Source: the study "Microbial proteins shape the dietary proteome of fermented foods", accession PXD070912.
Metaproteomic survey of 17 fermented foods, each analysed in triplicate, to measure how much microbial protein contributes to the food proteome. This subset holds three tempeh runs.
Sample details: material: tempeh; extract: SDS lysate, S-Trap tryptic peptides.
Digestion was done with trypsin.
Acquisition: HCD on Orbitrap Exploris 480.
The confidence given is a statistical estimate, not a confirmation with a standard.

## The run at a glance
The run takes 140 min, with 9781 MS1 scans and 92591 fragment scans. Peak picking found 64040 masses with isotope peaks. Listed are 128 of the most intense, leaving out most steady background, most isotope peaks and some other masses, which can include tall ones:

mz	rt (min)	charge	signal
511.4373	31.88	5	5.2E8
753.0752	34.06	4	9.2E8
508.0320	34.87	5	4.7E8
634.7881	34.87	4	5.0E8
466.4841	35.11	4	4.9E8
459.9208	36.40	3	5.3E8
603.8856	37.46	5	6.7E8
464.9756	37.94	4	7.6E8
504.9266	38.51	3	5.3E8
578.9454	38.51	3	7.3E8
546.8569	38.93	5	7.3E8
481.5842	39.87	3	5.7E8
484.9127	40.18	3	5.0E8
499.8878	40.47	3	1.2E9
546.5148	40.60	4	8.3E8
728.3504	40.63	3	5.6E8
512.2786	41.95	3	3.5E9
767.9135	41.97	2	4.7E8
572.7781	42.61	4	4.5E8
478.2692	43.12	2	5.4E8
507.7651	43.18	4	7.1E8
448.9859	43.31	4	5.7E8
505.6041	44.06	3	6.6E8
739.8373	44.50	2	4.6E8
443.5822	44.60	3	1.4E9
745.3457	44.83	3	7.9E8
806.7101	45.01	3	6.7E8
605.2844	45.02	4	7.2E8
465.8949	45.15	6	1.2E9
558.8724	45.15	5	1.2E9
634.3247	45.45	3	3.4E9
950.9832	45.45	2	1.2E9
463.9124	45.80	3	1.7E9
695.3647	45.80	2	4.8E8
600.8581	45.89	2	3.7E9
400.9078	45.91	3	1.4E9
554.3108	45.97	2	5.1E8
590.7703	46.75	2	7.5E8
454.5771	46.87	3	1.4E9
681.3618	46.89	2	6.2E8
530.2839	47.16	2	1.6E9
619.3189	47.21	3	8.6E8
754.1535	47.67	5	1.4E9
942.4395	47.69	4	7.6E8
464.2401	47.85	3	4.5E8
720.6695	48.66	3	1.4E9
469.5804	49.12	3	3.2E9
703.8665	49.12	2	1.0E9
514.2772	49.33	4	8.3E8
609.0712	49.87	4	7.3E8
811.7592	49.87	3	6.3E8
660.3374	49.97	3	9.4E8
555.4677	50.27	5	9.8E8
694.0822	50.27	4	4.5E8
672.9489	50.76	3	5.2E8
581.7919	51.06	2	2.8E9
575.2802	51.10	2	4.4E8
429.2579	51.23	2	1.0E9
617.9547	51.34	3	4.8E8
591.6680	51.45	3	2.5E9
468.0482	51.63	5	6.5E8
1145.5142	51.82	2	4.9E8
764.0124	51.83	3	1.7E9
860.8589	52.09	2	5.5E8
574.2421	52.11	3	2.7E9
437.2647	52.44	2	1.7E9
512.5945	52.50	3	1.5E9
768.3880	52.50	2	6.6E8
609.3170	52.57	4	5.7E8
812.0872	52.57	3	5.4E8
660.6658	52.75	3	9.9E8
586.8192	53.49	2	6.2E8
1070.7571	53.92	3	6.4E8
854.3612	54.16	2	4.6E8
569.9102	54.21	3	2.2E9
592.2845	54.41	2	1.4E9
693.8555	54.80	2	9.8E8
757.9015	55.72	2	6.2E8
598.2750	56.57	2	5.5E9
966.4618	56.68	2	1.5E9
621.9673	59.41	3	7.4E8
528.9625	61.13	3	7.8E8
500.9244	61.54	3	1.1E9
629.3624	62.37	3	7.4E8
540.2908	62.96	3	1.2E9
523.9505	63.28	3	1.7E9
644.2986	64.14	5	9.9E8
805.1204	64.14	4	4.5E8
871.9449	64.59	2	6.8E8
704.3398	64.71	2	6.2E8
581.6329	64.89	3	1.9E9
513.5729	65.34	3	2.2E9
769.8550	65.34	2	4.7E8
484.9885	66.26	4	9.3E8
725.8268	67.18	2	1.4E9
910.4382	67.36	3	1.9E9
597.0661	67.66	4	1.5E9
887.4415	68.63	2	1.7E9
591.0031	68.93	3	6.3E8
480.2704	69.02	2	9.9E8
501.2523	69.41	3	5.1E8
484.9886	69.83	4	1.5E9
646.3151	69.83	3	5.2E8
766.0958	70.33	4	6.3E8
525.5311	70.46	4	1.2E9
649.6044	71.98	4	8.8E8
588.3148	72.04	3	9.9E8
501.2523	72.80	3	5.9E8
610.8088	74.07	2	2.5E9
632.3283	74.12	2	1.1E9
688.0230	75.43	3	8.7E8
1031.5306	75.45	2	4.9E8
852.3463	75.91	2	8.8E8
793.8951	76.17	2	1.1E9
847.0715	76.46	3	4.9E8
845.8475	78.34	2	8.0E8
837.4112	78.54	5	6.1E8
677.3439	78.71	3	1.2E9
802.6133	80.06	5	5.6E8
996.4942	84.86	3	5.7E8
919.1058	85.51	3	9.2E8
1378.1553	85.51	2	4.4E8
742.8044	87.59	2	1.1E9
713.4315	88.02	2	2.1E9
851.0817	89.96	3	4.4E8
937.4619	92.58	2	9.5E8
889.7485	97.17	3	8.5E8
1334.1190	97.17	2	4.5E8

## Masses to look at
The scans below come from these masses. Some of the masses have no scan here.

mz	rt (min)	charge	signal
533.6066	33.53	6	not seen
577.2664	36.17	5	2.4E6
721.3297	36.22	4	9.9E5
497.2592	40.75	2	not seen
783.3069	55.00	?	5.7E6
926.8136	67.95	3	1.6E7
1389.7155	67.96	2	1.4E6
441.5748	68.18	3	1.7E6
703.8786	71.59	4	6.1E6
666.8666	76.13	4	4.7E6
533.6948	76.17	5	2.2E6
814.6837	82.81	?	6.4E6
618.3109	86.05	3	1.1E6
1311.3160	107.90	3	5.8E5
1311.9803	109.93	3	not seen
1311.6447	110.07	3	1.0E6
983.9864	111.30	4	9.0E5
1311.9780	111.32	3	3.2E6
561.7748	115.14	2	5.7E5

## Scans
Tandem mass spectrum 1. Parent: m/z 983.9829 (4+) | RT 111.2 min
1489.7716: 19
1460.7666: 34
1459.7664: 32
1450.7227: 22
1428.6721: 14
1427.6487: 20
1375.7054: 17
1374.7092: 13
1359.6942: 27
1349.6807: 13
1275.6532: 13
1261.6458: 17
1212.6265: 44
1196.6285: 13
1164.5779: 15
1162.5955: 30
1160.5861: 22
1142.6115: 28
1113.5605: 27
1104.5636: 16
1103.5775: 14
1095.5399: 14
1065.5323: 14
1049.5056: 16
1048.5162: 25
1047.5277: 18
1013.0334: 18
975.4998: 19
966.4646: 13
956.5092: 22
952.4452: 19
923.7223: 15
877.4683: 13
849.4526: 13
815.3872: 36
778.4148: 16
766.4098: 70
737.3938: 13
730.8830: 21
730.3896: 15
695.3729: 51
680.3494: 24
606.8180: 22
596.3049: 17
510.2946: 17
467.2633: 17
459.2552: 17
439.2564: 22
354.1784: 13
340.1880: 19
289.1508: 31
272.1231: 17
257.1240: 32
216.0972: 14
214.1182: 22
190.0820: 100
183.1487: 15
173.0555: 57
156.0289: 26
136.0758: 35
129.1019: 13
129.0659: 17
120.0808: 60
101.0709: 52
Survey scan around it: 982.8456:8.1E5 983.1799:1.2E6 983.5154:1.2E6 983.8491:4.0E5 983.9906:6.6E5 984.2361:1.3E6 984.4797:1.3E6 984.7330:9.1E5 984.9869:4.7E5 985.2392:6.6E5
Proposed peptide: AGQPIEVAPSYVFLASNQC[+57.0215]SSYITGQVLHPN[+0.9840]GGTVVNG
Certainty: 80%
Fragment matches: 190.08 y2+, 766.41 b8+, 120.08 imm. F, 173.06 y2-NH3+, 101.07 a2+, 695.37 b7+, 1212.63 b12+, 815.39 y9+, 136.08 imm. Y, 257.12 b3+, 289.15 y3+, 1359.69 b13+, 1113.56 b11+, 1048.52 y11-NH3+, 439.26 internal-PIEV, 214.12 internal-VN, 1450.72 y15+, 340.19 internal-PIE, 952.45 y10+, 1047.53 y11-H2O+, 467.26 b5+, 129.07 b2+, 272.12 y3-NH3+, 510.29 internal-PIEVA, 596.30 b6+, 1095.54 b11-H2O+, 1065.53 y11+, 216.10 internal-GGT, 1349.68 y14+, 354.18 b4+

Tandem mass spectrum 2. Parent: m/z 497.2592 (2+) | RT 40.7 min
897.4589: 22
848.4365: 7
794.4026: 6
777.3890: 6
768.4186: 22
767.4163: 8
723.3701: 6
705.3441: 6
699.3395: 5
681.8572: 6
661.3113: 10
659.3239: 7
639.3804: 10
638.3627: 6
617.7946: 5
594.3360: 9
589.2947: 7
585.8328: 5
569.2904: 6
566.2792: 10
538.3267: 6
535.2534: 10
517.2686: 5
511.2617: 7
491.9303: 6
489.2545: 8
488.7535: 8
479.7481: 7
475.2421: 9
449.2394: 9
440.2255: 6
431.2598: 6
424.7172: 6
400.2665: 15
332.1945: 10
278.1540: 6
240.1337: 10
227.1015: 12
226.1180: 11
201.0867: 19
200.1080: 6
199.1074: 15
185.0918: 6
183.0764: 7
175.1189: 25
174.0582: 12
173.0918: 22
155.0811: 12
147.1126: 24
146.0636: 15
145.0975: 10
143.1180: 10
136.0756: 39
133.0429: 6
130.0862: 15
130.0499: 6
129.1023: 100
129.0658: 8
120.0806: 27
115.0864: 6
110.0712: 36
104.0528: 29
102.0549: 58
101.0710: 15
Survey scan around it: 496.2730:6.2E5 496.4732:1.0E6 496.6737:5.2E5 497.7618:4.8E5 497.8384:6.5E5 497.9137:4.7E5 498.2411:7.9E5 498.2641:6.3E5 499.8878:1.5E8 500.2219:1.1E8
Proposed peptide: PEETHPKR
Certainty: 30%
Fragment matches: 102.05 imm. E, 110.07 imm. H, 175.12 y1+, 199.11 a2+, 400.27 y3+, 227.10 b2+, 767.42 y6+

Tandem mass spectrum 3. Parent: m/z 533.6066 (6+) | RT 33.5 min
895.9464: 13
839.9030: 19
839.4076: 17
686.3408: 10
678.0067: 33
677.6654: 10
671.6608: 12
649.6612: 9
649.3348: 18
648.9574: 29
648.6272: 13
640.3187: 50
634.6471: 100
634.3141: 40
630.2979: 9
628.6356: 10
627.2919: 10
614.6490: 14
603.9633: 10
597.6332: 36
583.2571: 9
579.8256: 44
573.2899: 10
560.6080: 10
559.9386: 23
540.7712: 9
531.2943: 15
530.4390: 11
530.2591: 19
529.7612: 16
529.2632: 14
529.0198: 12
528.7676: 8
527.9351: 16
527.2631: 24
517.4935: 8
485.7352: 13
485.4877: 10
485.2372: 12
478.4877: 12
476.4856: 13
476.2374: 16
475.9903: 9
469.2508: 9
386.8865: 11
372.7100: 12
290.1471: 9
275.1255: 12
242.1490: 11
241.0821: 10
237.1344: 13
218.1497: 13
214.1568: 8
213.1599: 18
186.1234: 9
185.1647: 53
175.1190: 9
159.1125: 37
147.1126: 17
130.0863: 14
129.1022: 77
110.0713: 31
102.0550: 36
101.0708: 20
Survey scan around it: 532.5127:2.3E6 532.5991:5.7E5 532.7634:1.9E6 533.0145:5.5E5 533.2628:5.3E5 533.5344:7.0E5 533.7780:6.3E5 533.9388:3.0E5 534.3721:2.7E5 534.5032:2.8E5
Proposed peptide: unassigned

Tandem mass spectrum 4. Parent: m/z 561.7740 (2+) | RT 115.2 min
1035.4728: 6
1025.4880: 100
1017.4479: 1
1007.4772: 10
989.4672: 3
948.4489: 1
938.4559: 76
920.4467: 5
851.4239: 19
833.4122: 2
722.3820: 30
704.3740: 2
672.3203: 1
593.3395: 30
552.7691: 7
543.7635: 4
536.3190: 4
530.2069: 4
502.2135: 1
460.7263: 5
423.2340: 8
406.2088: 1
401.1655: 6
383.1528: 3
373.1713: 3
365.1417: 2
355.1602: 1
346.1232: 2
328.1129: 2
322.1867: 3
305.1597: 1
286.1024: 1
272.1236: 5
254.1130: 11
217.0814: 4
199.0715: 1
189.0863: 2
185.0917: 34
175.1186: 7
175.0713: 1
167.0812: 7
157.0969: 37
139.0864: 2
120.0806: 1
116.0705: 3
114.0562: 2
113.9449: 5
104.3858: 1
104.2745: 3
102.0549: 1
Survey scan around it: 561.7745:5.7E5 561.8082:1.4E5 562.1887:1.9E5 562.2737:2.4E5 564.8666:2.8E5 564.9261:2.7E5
Proposed peptide: PSSEEGLTFR
Certainty: 99%
Fragment matches: 1025.49 y9+, 938.46 y8+, 157.10 a2+, 185.09 b2+, 722.38 y6+, 593.34 y5+, 851.42 y7+, 254.11 b3-H2O+, 1007.48 y9-H2O+, 423.23 y3+, 552.77 p-H2O++, 167.08 b2-H2O+, 175.12 y1+, 401.17 b4+, 272.12 b3+, 920.45 y8-H2O+, 460.73 y8-H2O++, 530.21 b5+, 536.32 y4+, 217.08 internal-SE, 322.19 y2+, 383.15 b4-H2O+, 373.17 a4+, 833.41 y7-H2O+, 704.37 y6-H2O+, 346.12 internal-SEE, 328.11 internal-SEE-H2O, 189.09 internal-SE-CO, 120.08 imm. F, 502.21 a5+, 199.07 internal-SE-H2O, 406.21 y3-NH3+, 305.16 y2-NH3+, 175.07 internal-SS, 102.05 imm. E

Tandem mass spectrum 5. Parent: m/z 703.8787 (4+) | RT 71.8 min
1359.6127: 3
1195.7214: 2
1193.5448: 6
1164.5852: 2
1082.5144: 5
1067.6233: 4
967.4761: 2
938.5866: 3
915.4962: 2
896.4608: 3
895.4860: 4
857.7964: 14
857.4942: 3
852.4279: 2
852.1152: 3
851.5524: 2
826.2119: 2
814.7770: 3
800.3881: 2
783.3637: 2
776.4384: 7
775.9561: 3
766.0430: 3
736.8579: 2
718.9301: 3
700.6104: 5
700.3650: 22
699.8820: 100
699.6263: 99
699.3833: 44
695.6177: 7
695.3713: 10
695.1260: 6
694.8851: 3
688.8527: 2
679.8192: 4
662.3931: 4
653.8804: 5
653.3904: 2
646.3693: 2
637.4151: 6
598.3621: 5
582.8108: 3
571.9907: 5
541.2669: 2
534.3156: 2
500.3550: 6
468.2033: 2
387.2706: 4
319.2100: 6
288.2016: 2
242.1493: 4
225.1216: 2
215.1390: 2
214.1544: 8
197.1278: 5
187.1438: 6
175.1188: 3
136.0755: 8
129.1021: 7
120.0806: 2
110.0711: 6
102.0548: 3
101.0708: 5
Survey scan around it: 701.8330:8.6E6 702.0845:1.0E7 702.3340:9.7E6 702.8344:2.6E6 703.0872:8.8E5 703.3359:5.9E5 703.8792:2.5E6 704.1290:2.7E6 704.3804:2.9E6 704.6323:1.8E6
Proposed peptide: QLEDGRTLADYNIQKESTLHLVLR
Certainty: 50%
Lower-ranked matches: QLEDGRTLADYNIQKESTLHLVIR - 50%
These differ only by I and L, which have the same mass.
Fragment matches (best match): 699.88 p-NH3++++ iso1, 699.63 p-NH3++++, 699.38 p-H2O++++, 857.80 y22+++, 214.15 a2+, 136.08 imm. Y, 776.44 y20+++, 110.07 imm. H, 187.14 internal-TL-CO, 500.36 y4+, 319.21 y5++, 637.42 y5+, 571.99 y14+++, 1082.51 b10-NH3+, 101.07 a1+, 598.36 y10++, 197.13 internal-TL-H2O, 653.88 y11-NH3++, 895.49 y23+++, 1067.62 y9+, 679.82 b12-H2O++, 242.15 b2+, 387.27 y3+, 662.39 y11++, 775.96 y13++, 175.12 y1+, 857.49 y14++, 938.59 y8+, 718.93 y12++, 814.78 y21+++, 896.46 b8-NH3+, 102.05 imm. E, 1359.61 b12-NH3+, 541.27 b10-H2O++, 215.14 internal-TL, 1195.72 y10+, 534.32 y9++, 800.39 b7+, 653.39 y11-H2O++, 967.48 b9-NH3+, 468.20 b4-H2O+, 783.36 b7-NH3+, 736.86 b13-NH3++, 851.55 y7+, 288.20 y2+, 225.12 b2-NH3+

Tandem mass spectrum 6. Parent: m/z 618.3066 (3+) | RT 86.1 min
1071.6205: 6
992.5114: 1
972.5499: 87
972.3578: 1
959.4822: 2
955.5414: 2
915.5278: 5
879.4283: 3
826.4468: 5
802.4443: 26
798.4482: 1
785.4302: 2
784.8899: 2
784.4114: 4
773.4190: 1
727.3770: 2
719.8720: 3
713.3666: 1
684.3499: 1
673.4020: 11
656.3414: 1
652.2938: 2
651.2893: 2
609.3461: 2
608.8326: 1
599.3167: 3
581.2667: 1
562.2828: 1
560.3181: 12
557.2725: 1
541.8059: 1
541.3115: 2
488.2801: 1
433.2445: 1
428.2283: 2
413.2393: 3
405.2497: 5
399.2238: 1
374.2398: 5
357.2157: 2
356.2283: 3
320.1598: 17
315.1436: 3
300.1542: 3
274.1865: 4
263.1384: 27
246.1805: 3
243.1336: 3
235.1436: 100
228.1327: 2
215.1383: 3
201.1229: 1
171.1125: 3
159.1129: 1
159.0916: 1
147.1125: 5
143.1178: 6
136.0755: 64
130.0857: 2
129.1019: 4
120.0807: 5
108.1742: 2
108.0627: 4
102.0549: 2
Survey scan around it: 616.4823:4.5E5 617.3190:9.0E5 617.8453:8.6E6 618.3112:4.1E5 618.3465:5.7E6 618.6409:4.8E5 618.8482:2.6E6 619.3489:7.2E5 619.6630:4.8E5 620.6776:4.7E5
Proposed peptide: ADVEGFFKDAGEVVDVR
Certainty: 90%
Fragment matches: 120.08 imm. F, 826.45 y8-H2O+, 274.19 y2+, 719.87 y13++, 102.05 imm. E, 959.48 y9+, 488.28 y4+, 773.42 y7+
Apparently also in the isolation window: YVGLELWQVK, charge 2, m/z 617.84; its peaks: 147.11 y1+, 246.18 y2+, 263.14 b2+, 320.16 b3+, 374.24 y3+, 433.24 b4+, 560.32 y4+, 673.40 y5+, 802.44 y6+, 915.53 y7+, 972.55 y8+, 1071.62 y9+

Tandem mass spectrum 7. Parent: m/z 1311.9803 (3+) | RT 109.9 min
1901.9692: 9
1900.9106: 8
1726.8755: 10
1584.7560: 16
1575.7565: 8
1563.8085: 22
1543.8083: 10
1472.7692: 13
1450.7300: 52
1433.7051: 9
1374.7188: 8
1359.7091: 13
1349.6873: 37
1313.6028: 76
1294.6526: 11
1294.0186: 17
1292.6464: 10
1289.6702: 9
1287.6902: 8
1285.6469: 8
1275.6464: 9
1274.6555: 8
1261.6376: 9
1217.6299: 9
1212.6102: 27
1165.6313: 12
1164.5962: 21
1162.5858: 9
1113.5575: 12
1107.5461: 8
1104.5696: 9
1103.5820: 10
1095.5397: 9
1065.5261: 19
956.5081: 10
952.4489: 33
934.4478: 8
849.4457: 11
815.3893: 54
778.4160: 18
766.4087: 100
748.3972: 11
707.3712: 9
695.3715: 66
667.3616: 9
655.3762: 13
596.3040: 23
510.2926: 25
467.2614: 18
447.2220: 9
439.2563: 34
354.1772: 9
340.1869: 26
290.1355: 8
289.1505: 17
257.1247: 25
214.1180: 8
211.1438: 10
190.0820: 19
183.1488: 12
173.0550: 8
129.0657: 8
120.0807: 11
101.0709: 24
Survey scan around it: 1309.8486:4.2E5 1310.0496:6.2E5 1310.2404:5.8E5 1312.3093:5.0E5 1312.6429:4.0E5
Proposed peptide: AGQPIEVAPSYVFLASNQC[+57.0215]SSYITGQVLHPN[+0.9840]GGTVVNG selected as M+1
Certainty: 70%
Lower-ranked matches: AGQPIEVAPSYVFLASN[+0.9840]QC[+57.0215]SSYITGQVLHPN[+0.9840]GGTVVNG - 15%
Either deamidation, or the instrument picked a heavier isotope.
Fragment matches (best match): 766.41 b8+, 695.37 b7+, 815.39 y9+, 1450.73 y15+, 1349.69 y14+, 439.26 internal-PIEV, 952.45 y10+, 340.19 internal-PIE, 257.12 b3+, 510.29 internal-PIEVA, 101.07 a2+, 596.30 b6+, 1563.81 y16+, 1164.60 y12+, 1065.53 y11+, 190.08 y2+, 467.26 b5+, 289.15 y3+, 1472.77 b14+, 1113.56 b11+, 183.15 internal-PI-CO, 120.08 imm. F, 748.40 b8-H2O+, 1292.65 y13+, 1543.81 b15+, 1726.88 y17+, 211.14 internal-PI, 354.18 b4+, 1095.54 b11-H2O+, 447.22 internal-PSYV, 707.37 internal-PSYVFL, 1433.71 y15-NH3+, 173.06 y2-NH3+, 214.12 internal-VN, 1575.76 y30-NH3++, 1274.66 y13-H2O+, 129.07 b2+

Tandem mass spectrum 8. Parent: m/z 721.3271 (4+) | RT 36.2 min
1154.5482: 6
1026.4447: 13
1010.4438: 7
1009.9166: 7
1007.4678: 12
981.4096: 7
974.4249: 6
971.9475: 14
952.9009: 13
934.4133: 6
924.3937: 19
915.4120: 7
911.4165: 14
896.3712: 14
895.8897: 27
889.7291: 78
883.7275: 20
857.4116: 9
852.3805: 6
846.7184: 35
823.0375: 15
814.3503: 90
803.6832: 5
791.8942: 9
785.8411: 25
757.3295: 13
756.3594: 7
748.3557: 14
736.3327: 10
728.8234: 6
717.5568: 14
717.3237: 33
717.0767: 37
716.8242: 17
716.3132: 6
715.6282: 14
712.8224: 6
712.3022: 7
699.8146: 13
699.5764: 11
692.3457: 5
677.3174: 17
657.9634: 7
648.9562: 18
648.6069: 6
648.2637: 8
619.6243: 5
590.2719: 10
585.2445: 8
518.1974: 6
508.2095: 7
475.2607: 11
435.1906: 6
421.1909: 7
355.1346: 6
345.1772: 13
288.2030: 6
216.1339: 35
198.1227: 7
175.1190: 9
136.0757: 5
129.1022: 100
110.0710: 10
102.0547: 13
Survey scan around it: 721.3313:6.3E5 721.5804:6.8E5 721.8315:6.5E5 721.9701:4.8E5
Proposed peptide: SKEASNDHANDMAQKTKDYASDTAQR
Certainty: 99%
Fragment matches: 814.35 b15++, 889.73 y24+++, 717.08 p-NH3++++, 216.13 b2+, 846.72 y23+++, 717.32 p-NH3++++ iso1, 716.82 p-H2O++++, 677.32 y6+, 823.04 y22+++, 911.42 y8+, 971.95 y17++, 748.36 y7+, 345.18 b3+, 102.05 imm. E, 1026.44 y9+, 1007.47 y18++, 475.26 y4+, 110.07 imm. H, 857.41 y15++, 175.12 y1+, 791.89 y14++, 585.24 b11++, 198.12 b2-H2O+, 657.96 b18+++, 435.19 b8++, 1154.55 y10+, 136.08 imm. Y, 692.35 y12++, 619.62 b17+++

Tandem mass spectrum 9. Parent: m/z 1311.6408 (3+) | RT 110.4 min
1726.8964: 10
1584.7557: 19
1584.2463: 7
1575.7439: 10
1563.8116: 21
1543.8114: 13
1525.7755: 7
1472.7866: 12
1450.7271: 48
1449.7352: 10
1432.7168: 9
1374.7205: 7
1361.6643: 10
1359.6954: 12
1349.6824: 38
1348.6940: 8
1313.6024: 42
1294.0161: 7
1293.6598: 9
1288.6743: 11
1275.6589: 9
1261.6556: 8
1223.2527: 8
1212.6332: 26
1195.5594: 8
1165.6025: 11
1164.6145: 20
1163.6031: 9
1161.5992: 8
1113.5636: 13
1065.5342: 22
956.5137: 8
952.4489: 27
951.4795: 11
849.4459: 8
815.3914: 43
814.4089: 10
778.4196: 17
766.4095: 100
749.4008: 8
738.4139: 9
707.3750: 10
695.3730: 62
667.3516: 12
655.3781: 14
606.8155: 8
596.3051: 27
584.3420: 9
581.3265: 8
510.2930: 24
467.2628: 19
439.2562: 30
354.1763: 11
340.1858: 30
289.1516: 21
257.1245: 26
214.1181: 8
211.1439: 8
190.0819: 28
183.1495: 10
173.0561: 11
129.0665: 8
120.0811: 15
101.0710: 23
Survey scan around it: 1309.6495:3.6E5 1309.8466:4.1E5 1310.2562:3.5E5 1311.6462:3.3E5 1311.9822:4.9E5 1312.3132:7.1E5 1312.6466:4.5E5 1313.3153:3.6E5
Proposed peptide: AGQPIEVAPSYVFLASNQC[+57.0215]SSYITGQVLHPN[+0.9840]GGTVVNG
Certainty: 90%
Fragment matches: 766.41 b8+, 695.37 b7+, 1450.73 y15+, 815.39 y9+, 1349.68 y14+, 340.19 internal-PIE, 439.26 internal-PIEV, 190.08 y2+, 952.45 y10+, 596.31 b6+, 257.12 b3+, 1212.63 b12+, 510.29 internal-PIEVA, 101.07 a2+, 1065.53 y11+, 1563.81 y16+, 289.15 y3+, 1164.61 y12+, 1584.76 y30++ iso1, 467.26 b5+, 120.08 imm. F, 1543.81 b15+, 1113.56 b11+, 1472.79 b14+, 1359.70 b13+, 354.18 b4+, 173.06 y2-NH3+, 183.15 internal-PI-CO, 1726.90 y17+, 1575.74 y30-NH3++, 707.38 internal-PSYVFL, 738.41 a8+, 1432.72 y15-H2O+, 1195.56 y23++, 211.14 internal-PI, 214.12 internal-VN, 129.07 b2+, 1584.25 y30++

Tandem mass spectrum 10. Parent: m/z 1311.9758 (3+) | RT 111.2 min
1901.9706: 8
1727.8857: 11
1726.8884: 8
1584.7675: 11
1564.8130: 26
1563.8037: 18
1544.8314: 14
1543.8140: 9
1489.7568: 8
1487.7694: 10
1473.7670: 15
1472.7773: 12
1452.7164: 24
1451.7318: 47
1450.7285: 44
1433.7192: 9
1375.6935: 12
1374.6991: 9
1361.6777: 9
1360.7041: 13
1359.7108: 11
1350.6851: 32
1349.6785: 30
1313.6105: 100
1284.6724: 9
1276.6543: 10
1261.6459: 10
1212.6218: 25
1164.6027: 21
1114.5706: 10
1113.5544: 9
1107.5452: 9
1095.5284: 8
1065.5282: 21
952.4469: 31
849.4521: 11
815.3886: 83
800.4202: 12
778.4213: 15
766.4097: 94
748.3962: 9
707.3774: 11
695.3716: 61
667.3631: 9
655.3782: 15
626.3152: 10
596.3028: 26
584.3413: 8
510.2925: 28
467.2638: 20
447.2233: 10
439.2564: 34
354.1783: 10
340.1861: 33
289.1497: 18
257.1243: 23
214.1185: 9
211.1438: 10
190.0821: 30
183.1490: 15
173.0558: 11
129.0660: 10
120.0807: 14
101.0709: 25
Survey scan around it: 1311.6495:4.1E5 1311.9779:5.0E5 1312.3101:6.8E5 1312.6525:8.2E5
Proposed peptide: AGQPIEVAPSYVFLASNQC[+57.0215]SSYITGQVLHPN[+0.9840]GGTVVNG selected as M+1
Certainty: 80%
Lower-ranked matches: AGQPIEVAPSYVFLASN[+0.9840]QC[+57.0215]SSYITGQVLHPN[+0.9840]GGTVVNG - 10%
Fragment matches (best match): 766.41 b8+, 815.39 y9+, 695.37 b7+, 1451.73 y15+ iso1, 1450.73 y15+, 439.26 internal-PIEV, 340.19 internal-PIE, 1350.69 y14+ iso1, 952.45 y10+, 1349.68 y14+, 190.08 y2+, 510.29 internal-PIEVA, 596.30 b6+, 1564.81 y16+ iso1, 101.07 a2+, 1212.62 b12+, 257.12 b3+, 1065.53 y11+, 1164.60 y12+, 467.26 b5+, 289.15 y3+, 1563.80 y16+, 183.15 internal-PI-CO, 120.08 imm. F, 1472.78 b14+, 707.38 internal-PSYVFL, 1727.89 y17+ iso1, 173.06 y2-NH3+, 211.14 internal-PI, 129.07 b2+, 354.18 b4+, 447.22 internal-PSYV, 214.12 internal-VN, 1543.81 b15+, 748.40 b8-H2O+, 1113.55 b11+, 1726.89 y17+

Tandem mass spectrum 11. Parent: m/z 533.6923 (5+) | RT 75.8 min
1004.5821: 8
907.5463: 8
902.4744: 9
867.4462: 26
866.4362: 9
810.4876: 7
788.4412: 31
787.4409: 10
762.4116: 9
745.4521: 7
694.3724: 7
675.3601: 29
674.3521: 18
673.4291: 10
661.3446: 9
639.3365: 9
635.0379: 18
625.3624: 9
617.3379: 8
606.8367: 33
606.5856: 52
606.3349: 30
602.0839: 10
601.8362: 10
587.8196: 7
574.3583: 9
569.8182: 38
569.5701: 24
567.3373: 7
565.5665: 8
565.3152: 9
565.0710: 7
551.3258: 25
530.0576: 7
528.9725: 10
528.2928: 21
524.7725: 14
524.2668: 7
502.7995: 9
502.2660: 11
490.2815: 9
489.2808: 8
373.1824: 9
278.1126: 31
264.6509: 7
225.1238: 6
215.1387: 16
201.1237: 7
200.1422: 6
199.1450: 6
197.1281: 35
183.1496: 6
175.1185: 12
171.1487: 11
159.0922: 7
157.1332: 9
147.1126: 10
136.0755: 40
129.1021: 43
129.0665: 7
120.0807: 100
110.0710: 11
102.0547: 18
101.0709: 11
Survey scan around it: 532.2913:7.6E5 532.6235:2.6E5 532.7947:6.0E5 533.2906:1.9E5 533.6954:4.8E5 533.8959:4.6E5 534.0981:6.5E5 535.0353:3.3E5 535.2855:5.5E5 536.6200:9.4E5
Proposed peptide: ELFRTDGEQVLKFPPPHVIQVSK
Certainty: 90%
Fragment matches: 120.08 imm. F, 129.10 y1-H2O+, 551.33 y10++, 528.29 b4-H2O+, 635.04 y17+++, 102.05 a1+, 215.14 a2+, 110.07 imm. H, 101.07 imm. Q, 147.11 y1+, 673.43 y6+, 502.80 y9++, 574.36 y5+, 373.18 b6-NH3++, 907.55 y8+, 1004.58 y9+, 810.49 y7+, 745.45 y13++, 264.65 b4-H2O++, 225.12 b2-H2O+

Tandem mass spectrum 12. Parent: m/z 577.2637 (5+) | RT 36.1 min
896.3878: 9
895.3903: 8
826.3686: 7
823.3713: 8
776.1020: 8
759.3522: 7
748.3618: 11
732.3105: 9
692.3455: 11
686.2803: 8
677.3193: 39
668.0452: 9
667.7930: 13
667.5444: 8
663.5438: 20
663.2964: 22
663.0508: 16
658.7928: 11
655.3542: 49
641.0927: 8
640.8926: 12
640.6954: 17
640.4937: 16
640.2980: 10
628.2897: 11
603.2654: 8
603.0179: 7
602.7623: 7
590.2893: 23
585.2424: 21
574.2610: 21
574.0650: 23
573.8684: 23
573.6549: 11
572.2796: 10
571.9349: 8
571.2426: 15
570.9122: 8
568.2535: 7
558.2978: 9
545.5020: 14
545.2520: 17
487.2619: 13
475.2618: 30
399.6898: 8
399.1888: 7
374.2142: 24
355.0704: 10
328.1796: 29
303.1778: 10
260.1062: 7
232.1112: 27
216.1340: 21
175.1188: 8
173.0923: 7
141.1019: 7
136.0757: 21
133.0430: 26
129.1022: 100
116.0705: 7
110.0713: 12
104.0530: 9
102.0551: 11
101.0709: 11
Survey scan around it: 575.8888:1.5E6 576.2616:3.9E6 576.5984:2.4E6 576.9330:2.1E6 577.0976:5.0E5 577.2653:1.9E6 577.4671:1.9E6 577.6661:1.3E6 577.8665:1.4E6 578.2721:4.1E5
The same neutral mass as scan 8, at another charge and at about the same time. Recurring here: scan 8's b2+, b11++, y1+, y4+, y6+, y7+ and y12++.
Proposed peptide: SKEASNDHANDMAQKTKDYASDTAQR
Certainty: 99%
Fragment matches: 677.32 y6+, 475.26 y4+, 374.21 y3+, 590.29 y5+, 216.13 b2+, 136.08 imm. Y, 585.24 b11++, 110.07 imm. H, 102.06 imm. E, 101.07 imm. Q, 628.29 y11++, 573.65 p-H2O^5, 692.35 y12++, 748.36 y7+, 572.28 y5-H2O+, 303.18 y2+, 104.05 imm. M, 732.31 b7+, 175.12 y1+, 686.28 b13++, 173.09 b3++, 399.19 b4-NH3+

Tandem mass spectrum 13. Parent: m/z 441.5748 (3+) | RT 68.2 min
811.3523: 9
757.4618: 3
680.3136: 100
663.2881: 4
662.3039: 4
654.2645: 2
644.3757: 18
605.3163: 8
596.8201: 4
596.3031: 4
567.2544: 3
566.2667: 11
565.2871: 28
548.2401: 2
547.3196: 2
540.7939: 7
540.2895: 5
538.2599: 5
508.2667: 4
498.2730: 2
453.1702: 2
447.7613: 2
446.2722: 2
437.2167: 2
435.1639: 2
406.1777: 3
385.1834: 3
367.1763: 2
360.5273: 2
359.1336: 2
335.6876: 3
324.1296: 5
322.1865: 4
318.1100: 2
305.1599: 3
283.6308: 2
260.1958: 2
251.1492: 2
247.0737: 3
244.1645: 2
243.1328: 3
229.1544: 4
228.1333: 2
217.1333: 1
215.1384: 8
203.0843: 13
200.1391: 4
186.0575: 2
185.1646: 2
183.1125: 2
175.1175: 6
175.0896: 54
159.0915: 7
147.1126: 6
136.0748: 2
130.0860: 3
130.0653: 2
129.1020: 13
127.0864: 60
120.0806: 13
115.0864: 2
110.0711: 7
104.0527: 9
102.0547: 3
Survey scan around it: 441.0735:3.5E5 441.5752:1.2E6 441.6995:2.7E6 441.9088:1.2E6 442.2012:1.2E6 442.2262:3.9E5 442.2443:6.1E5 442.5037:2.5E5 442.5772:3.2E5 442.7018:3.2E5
Proposed peptide: LEADHIPTWLK
Certainty: 99%
Fragment matches: 644.38 y5+, 129.10 y1-H2O+, 215.14 a2+, 605.32 y10++, 540.79 y9++, 159.09 imm. W, 110.07 imm. H, 147.11 y1+, 596.30 y10-H2O++, 130.09 y1-NH3+, 243.13 b2+, 102.05 imm. E, 757.46 y6+, 260.20 y2+, 548.24 b5-H2O+, 283.63 b5++, 447.76 y7++, 547.32 y4+, 446.27 y3+

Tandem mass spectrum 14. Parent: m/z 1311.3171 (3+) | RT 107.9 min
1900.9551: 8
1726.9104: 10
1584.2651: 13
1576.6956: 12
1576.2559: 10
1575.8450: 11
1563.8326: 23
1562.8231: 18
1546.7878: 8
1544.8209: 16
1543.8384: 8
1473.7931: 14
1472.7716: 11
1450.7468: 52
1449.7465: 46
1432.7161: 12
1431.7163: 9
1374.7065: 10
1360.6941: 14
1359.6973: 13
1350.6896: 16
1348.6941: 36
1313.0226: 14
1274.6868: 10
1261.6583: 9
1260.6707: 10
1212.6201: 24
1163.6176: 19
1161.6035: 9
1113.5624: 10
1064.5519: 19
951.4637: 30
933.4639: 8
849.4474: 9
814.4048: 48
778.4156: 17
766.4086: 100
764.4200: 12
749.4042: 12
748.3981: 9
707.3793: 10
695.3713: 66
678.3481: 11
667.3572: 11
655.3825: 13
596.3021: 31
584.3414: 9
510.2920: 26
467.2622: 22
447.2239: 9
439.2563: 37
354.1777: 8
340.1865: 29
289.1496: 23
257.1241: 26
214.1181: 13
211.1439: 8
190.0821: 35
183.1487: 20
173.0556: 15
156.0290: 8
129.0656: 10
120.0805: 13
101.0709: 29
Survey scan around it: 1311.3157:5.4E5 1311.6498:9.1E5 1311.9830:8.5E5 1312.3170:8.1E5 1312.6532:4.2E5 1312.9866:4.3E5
Relative to scan 9, this peptide measures about 0.97 Da lighter. The peaks in common include that scan's b7+, b8+, b11+, b12+, b13+, b14+, y2+ and y3+. Moved by the same mass: that scan's y9+ to 814.40, y10+ to 951.46, y11+ to 1064.55, y12+ to 1163.62, y14+ to 1348.69.
Proposed peptide: AGQPIEVAPSYVFLASNQC[+57.0215]SSYITGQVLHPNGGTVVNG
Certainty: 99%
Fragment matches: 766.41 b8+, 695.37 b7+, 1450.75 y15+ iso1, 814.40 y9+, 1449.75 y15+, 439.26 internal-PIEV, 1348.69 y14+, 190.08 y2+, 596.30 b6+, 951.46 y10+, 340.19 internal-PIE, 101.07 a2+, 257.12 b3+, 510.29 internal-PIEVA, 1212.62 b12+, 1563.83 y16+ iso1, 289.15 y3+, 467.26 b5+, 183.15 internal-PI-CO, 1163.62 y12+, 1064.55 y11+, 1562.82 y16+, 1544.82 y16-H2O+, 173.06 y2-NH3+, 1360.69 b13+ iso1, 1359.70 b13+, 120.08 imm. F, 214.12 internal-VN, 1432.72 y15-NH3+, 678.35 b7-NH3+, 1472.77 b14+, 129.07 b2+, 707.38 internal-PSYVFL, 1113.56 b11+, 748.40 b8-H2O+, 447.22 internal-PSYV, 1431.72 y15-H2O+, 211.14 internal-PI, 933.46 b10-NH3+, 354.18 b4+

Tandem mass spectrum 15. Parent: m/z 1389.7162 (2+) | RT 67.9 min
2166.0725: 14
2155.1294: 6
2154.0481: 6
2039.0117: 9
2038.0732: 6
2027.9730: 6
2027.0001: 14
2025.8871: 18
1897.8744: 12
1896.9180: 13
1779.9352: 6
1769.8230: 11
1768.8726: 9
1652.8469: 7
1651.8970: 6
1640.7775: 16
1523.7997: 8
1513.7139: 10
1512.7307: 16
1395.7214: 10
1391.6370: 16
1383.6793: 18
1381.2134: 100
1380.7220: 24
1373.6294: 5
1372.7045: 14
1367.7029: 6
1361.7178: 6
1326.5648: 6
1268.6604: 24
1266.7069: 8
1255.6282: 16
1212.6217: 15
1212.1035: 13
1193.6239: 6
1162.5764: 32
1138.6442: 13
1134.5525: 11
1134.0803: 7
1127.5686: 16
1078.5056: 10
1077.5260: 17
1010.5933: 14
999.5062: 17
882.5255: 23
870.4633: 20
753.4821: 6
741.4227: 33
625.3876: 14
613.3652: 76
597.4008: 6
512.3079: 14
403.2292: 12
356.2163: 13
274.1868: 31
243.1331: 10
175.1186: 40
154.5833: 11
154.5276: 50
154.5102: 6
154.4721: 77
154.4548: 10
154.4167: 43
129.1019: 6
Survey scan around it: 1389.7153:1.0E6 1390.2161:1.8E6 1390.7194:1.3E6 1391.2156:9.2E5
Proposed peptide: IELVGLKEQQQEQQQEEQPLEVR
Certainty: 99%
Fragment matches: 1381.21 p-NH3++, 613.37 y5+, 175.12 y1+, 741.42 y6+, 1162.58 y19++, 274.19 y2+, 1380.72 p-H2O++, 1268.66 y21++, 882.53 b8+, 870.46 y7+, 1383.68 y11+, 999.51 y8+, 1077.53 y17++, 1640.78 y13+, 1255.63 y10+, 1127.57 y9+, 1512.73 y12+, 1010.59 b9+, 2166.07 b18+, 625.39 b6+, 512.31 b5+, 1896.92 y15+, 1212.10 y20++, 1138.64 b10+, 356.22 b3+, 403.23 y3+, 243.13 b2+, 1395.72 b12+, 1768.87 y14+, 1266.71 b11+, 1523.80 b13+, 1134.08 y18++, 1779.94 b15+, 753.48 b7+, 2154.05 y17+

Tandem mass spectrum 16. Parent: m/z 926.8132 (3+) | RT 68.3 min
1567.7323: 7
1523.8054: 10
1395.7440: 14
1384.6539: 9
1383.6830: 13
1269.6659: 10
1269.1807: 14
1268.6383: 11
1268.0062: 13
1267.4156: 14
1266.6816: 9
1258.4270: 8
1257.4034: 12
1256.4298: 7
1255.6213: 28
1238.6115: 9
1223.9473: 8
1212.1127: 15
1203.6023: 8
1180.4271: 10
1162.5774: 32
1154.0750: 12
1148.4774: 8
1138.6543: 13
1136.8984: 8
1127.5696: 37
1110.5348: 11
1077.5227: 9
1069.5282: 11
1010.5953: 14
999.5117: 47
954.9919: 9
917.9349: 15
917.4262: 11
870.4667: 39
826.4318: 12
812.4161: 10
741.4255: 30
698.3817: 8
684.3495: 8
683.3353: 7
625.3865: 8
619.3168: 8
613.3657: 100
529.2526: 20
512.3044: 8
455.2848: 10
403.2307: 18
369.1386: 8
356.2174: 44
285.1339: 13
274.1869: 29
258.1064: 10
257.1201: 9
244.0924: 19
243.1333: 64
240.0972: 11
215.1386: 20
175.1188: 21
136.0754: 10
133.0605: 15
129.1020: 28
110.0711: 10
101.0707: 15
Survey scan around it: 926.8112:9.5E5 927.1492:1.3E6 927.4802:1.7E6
The same neutral mass as scan 15, in a different charge state and at about the same time. The peaks in common include scan 15's y8+, y9+, y10+, y11+, y17++, y19++, y20++ and y21++.
Proposed peptide: IELVGLKEQQQEQQQEEQPLEVR
Certainty: 99%
Fragment matches: 613.37 y5+, 243.13 b2+, 999.51 y8+, 356.22 b3+, 870.47 y7+, 1127.57 y9+, 1162.58 y19++, 741.43 y6+, 274.19 y2+, 1255.62 y10+, 175.12 y1+, 215.14 a2+, 403.23 y3+, 101.07 imm. Q, 1212.11 y20++, 1395.74 b12+, 1010.60 b9+, 1138.65 b10+, 1383.68 y11+, 826.43 b14++, 1154.08 y19-NH3++, 1268.64 y21++, 240.10 internal-EQ-H2O, 1110.53 y9-NH3+, 1523.81 b13+, 455.28 b4+, 258.11 internal-EQ, 1238.61 y10-NH3+, 1077.52 y17++, 954.99 b16++, 625.39 b6+, 698.38 b12++, 1203.60 y20-NH3++, 512.30 b5+, 619.32 y10-H2O++, 683.34 y11-H2O++

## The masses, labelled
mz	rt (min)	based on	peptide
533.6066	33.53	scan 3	unknown
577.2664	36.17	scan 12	SKEASNDHANDMAQKTKDYASDTAQR
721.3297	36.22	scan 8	SKEASNDHANDMAQKTKDYASDTAQR
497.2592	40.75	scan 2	PEETHPKR (only a guess)
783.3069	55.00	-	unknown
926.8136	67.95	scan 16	IELVGLKEQQQEQQQEEQPLEVR
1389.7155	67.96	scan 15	IELVGLKEQQQEQQQEEQPLEVR
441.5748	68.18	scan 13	LEADHIPTWLK
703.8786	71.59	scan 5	QLEDGRTLADYNIQKESTLHLVLR (I or L uncertain)
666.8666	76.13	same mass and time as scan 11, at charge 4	ELFRTDGEQVLKFPPPHVIQVSK
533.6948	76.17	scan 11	ELFRTDGEQVLKFPPPHVIQVSK
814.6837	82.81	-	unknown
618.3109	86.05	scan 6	ADVEGFFKDAGEVVDVR
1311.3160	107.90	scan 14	AGQPIEVAPSYVFLASNQC[+57.0215]SSYITGQVLHPNGGTVVNG
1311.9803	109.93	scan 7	AGQPIEVAPSYVFLASNQC[+57.0215]SSYITGQVLHPN[+0.9840]GGTVVNG selected as M+1 (uncertain)
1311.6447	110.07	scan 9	AGQPIEVAPSYVFLASNQC[+57.0215]SSYITGQVLHPN[+0.9840]GGTVVNG
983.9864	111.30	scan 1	AGQPIEVAPSYVFLASNQC[+57.0215]SSYITGQVLHPN[+0.9840]GGTVVNG (uncertain)
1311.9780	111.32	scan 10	AGQPIEVAPSYVFLASNQC[+57.0215]SSYITGQVLHPN[+0.9840]GGTVVNG selected as M+1 (modification uncertain)
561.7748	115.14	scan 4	PSSEEGLTFR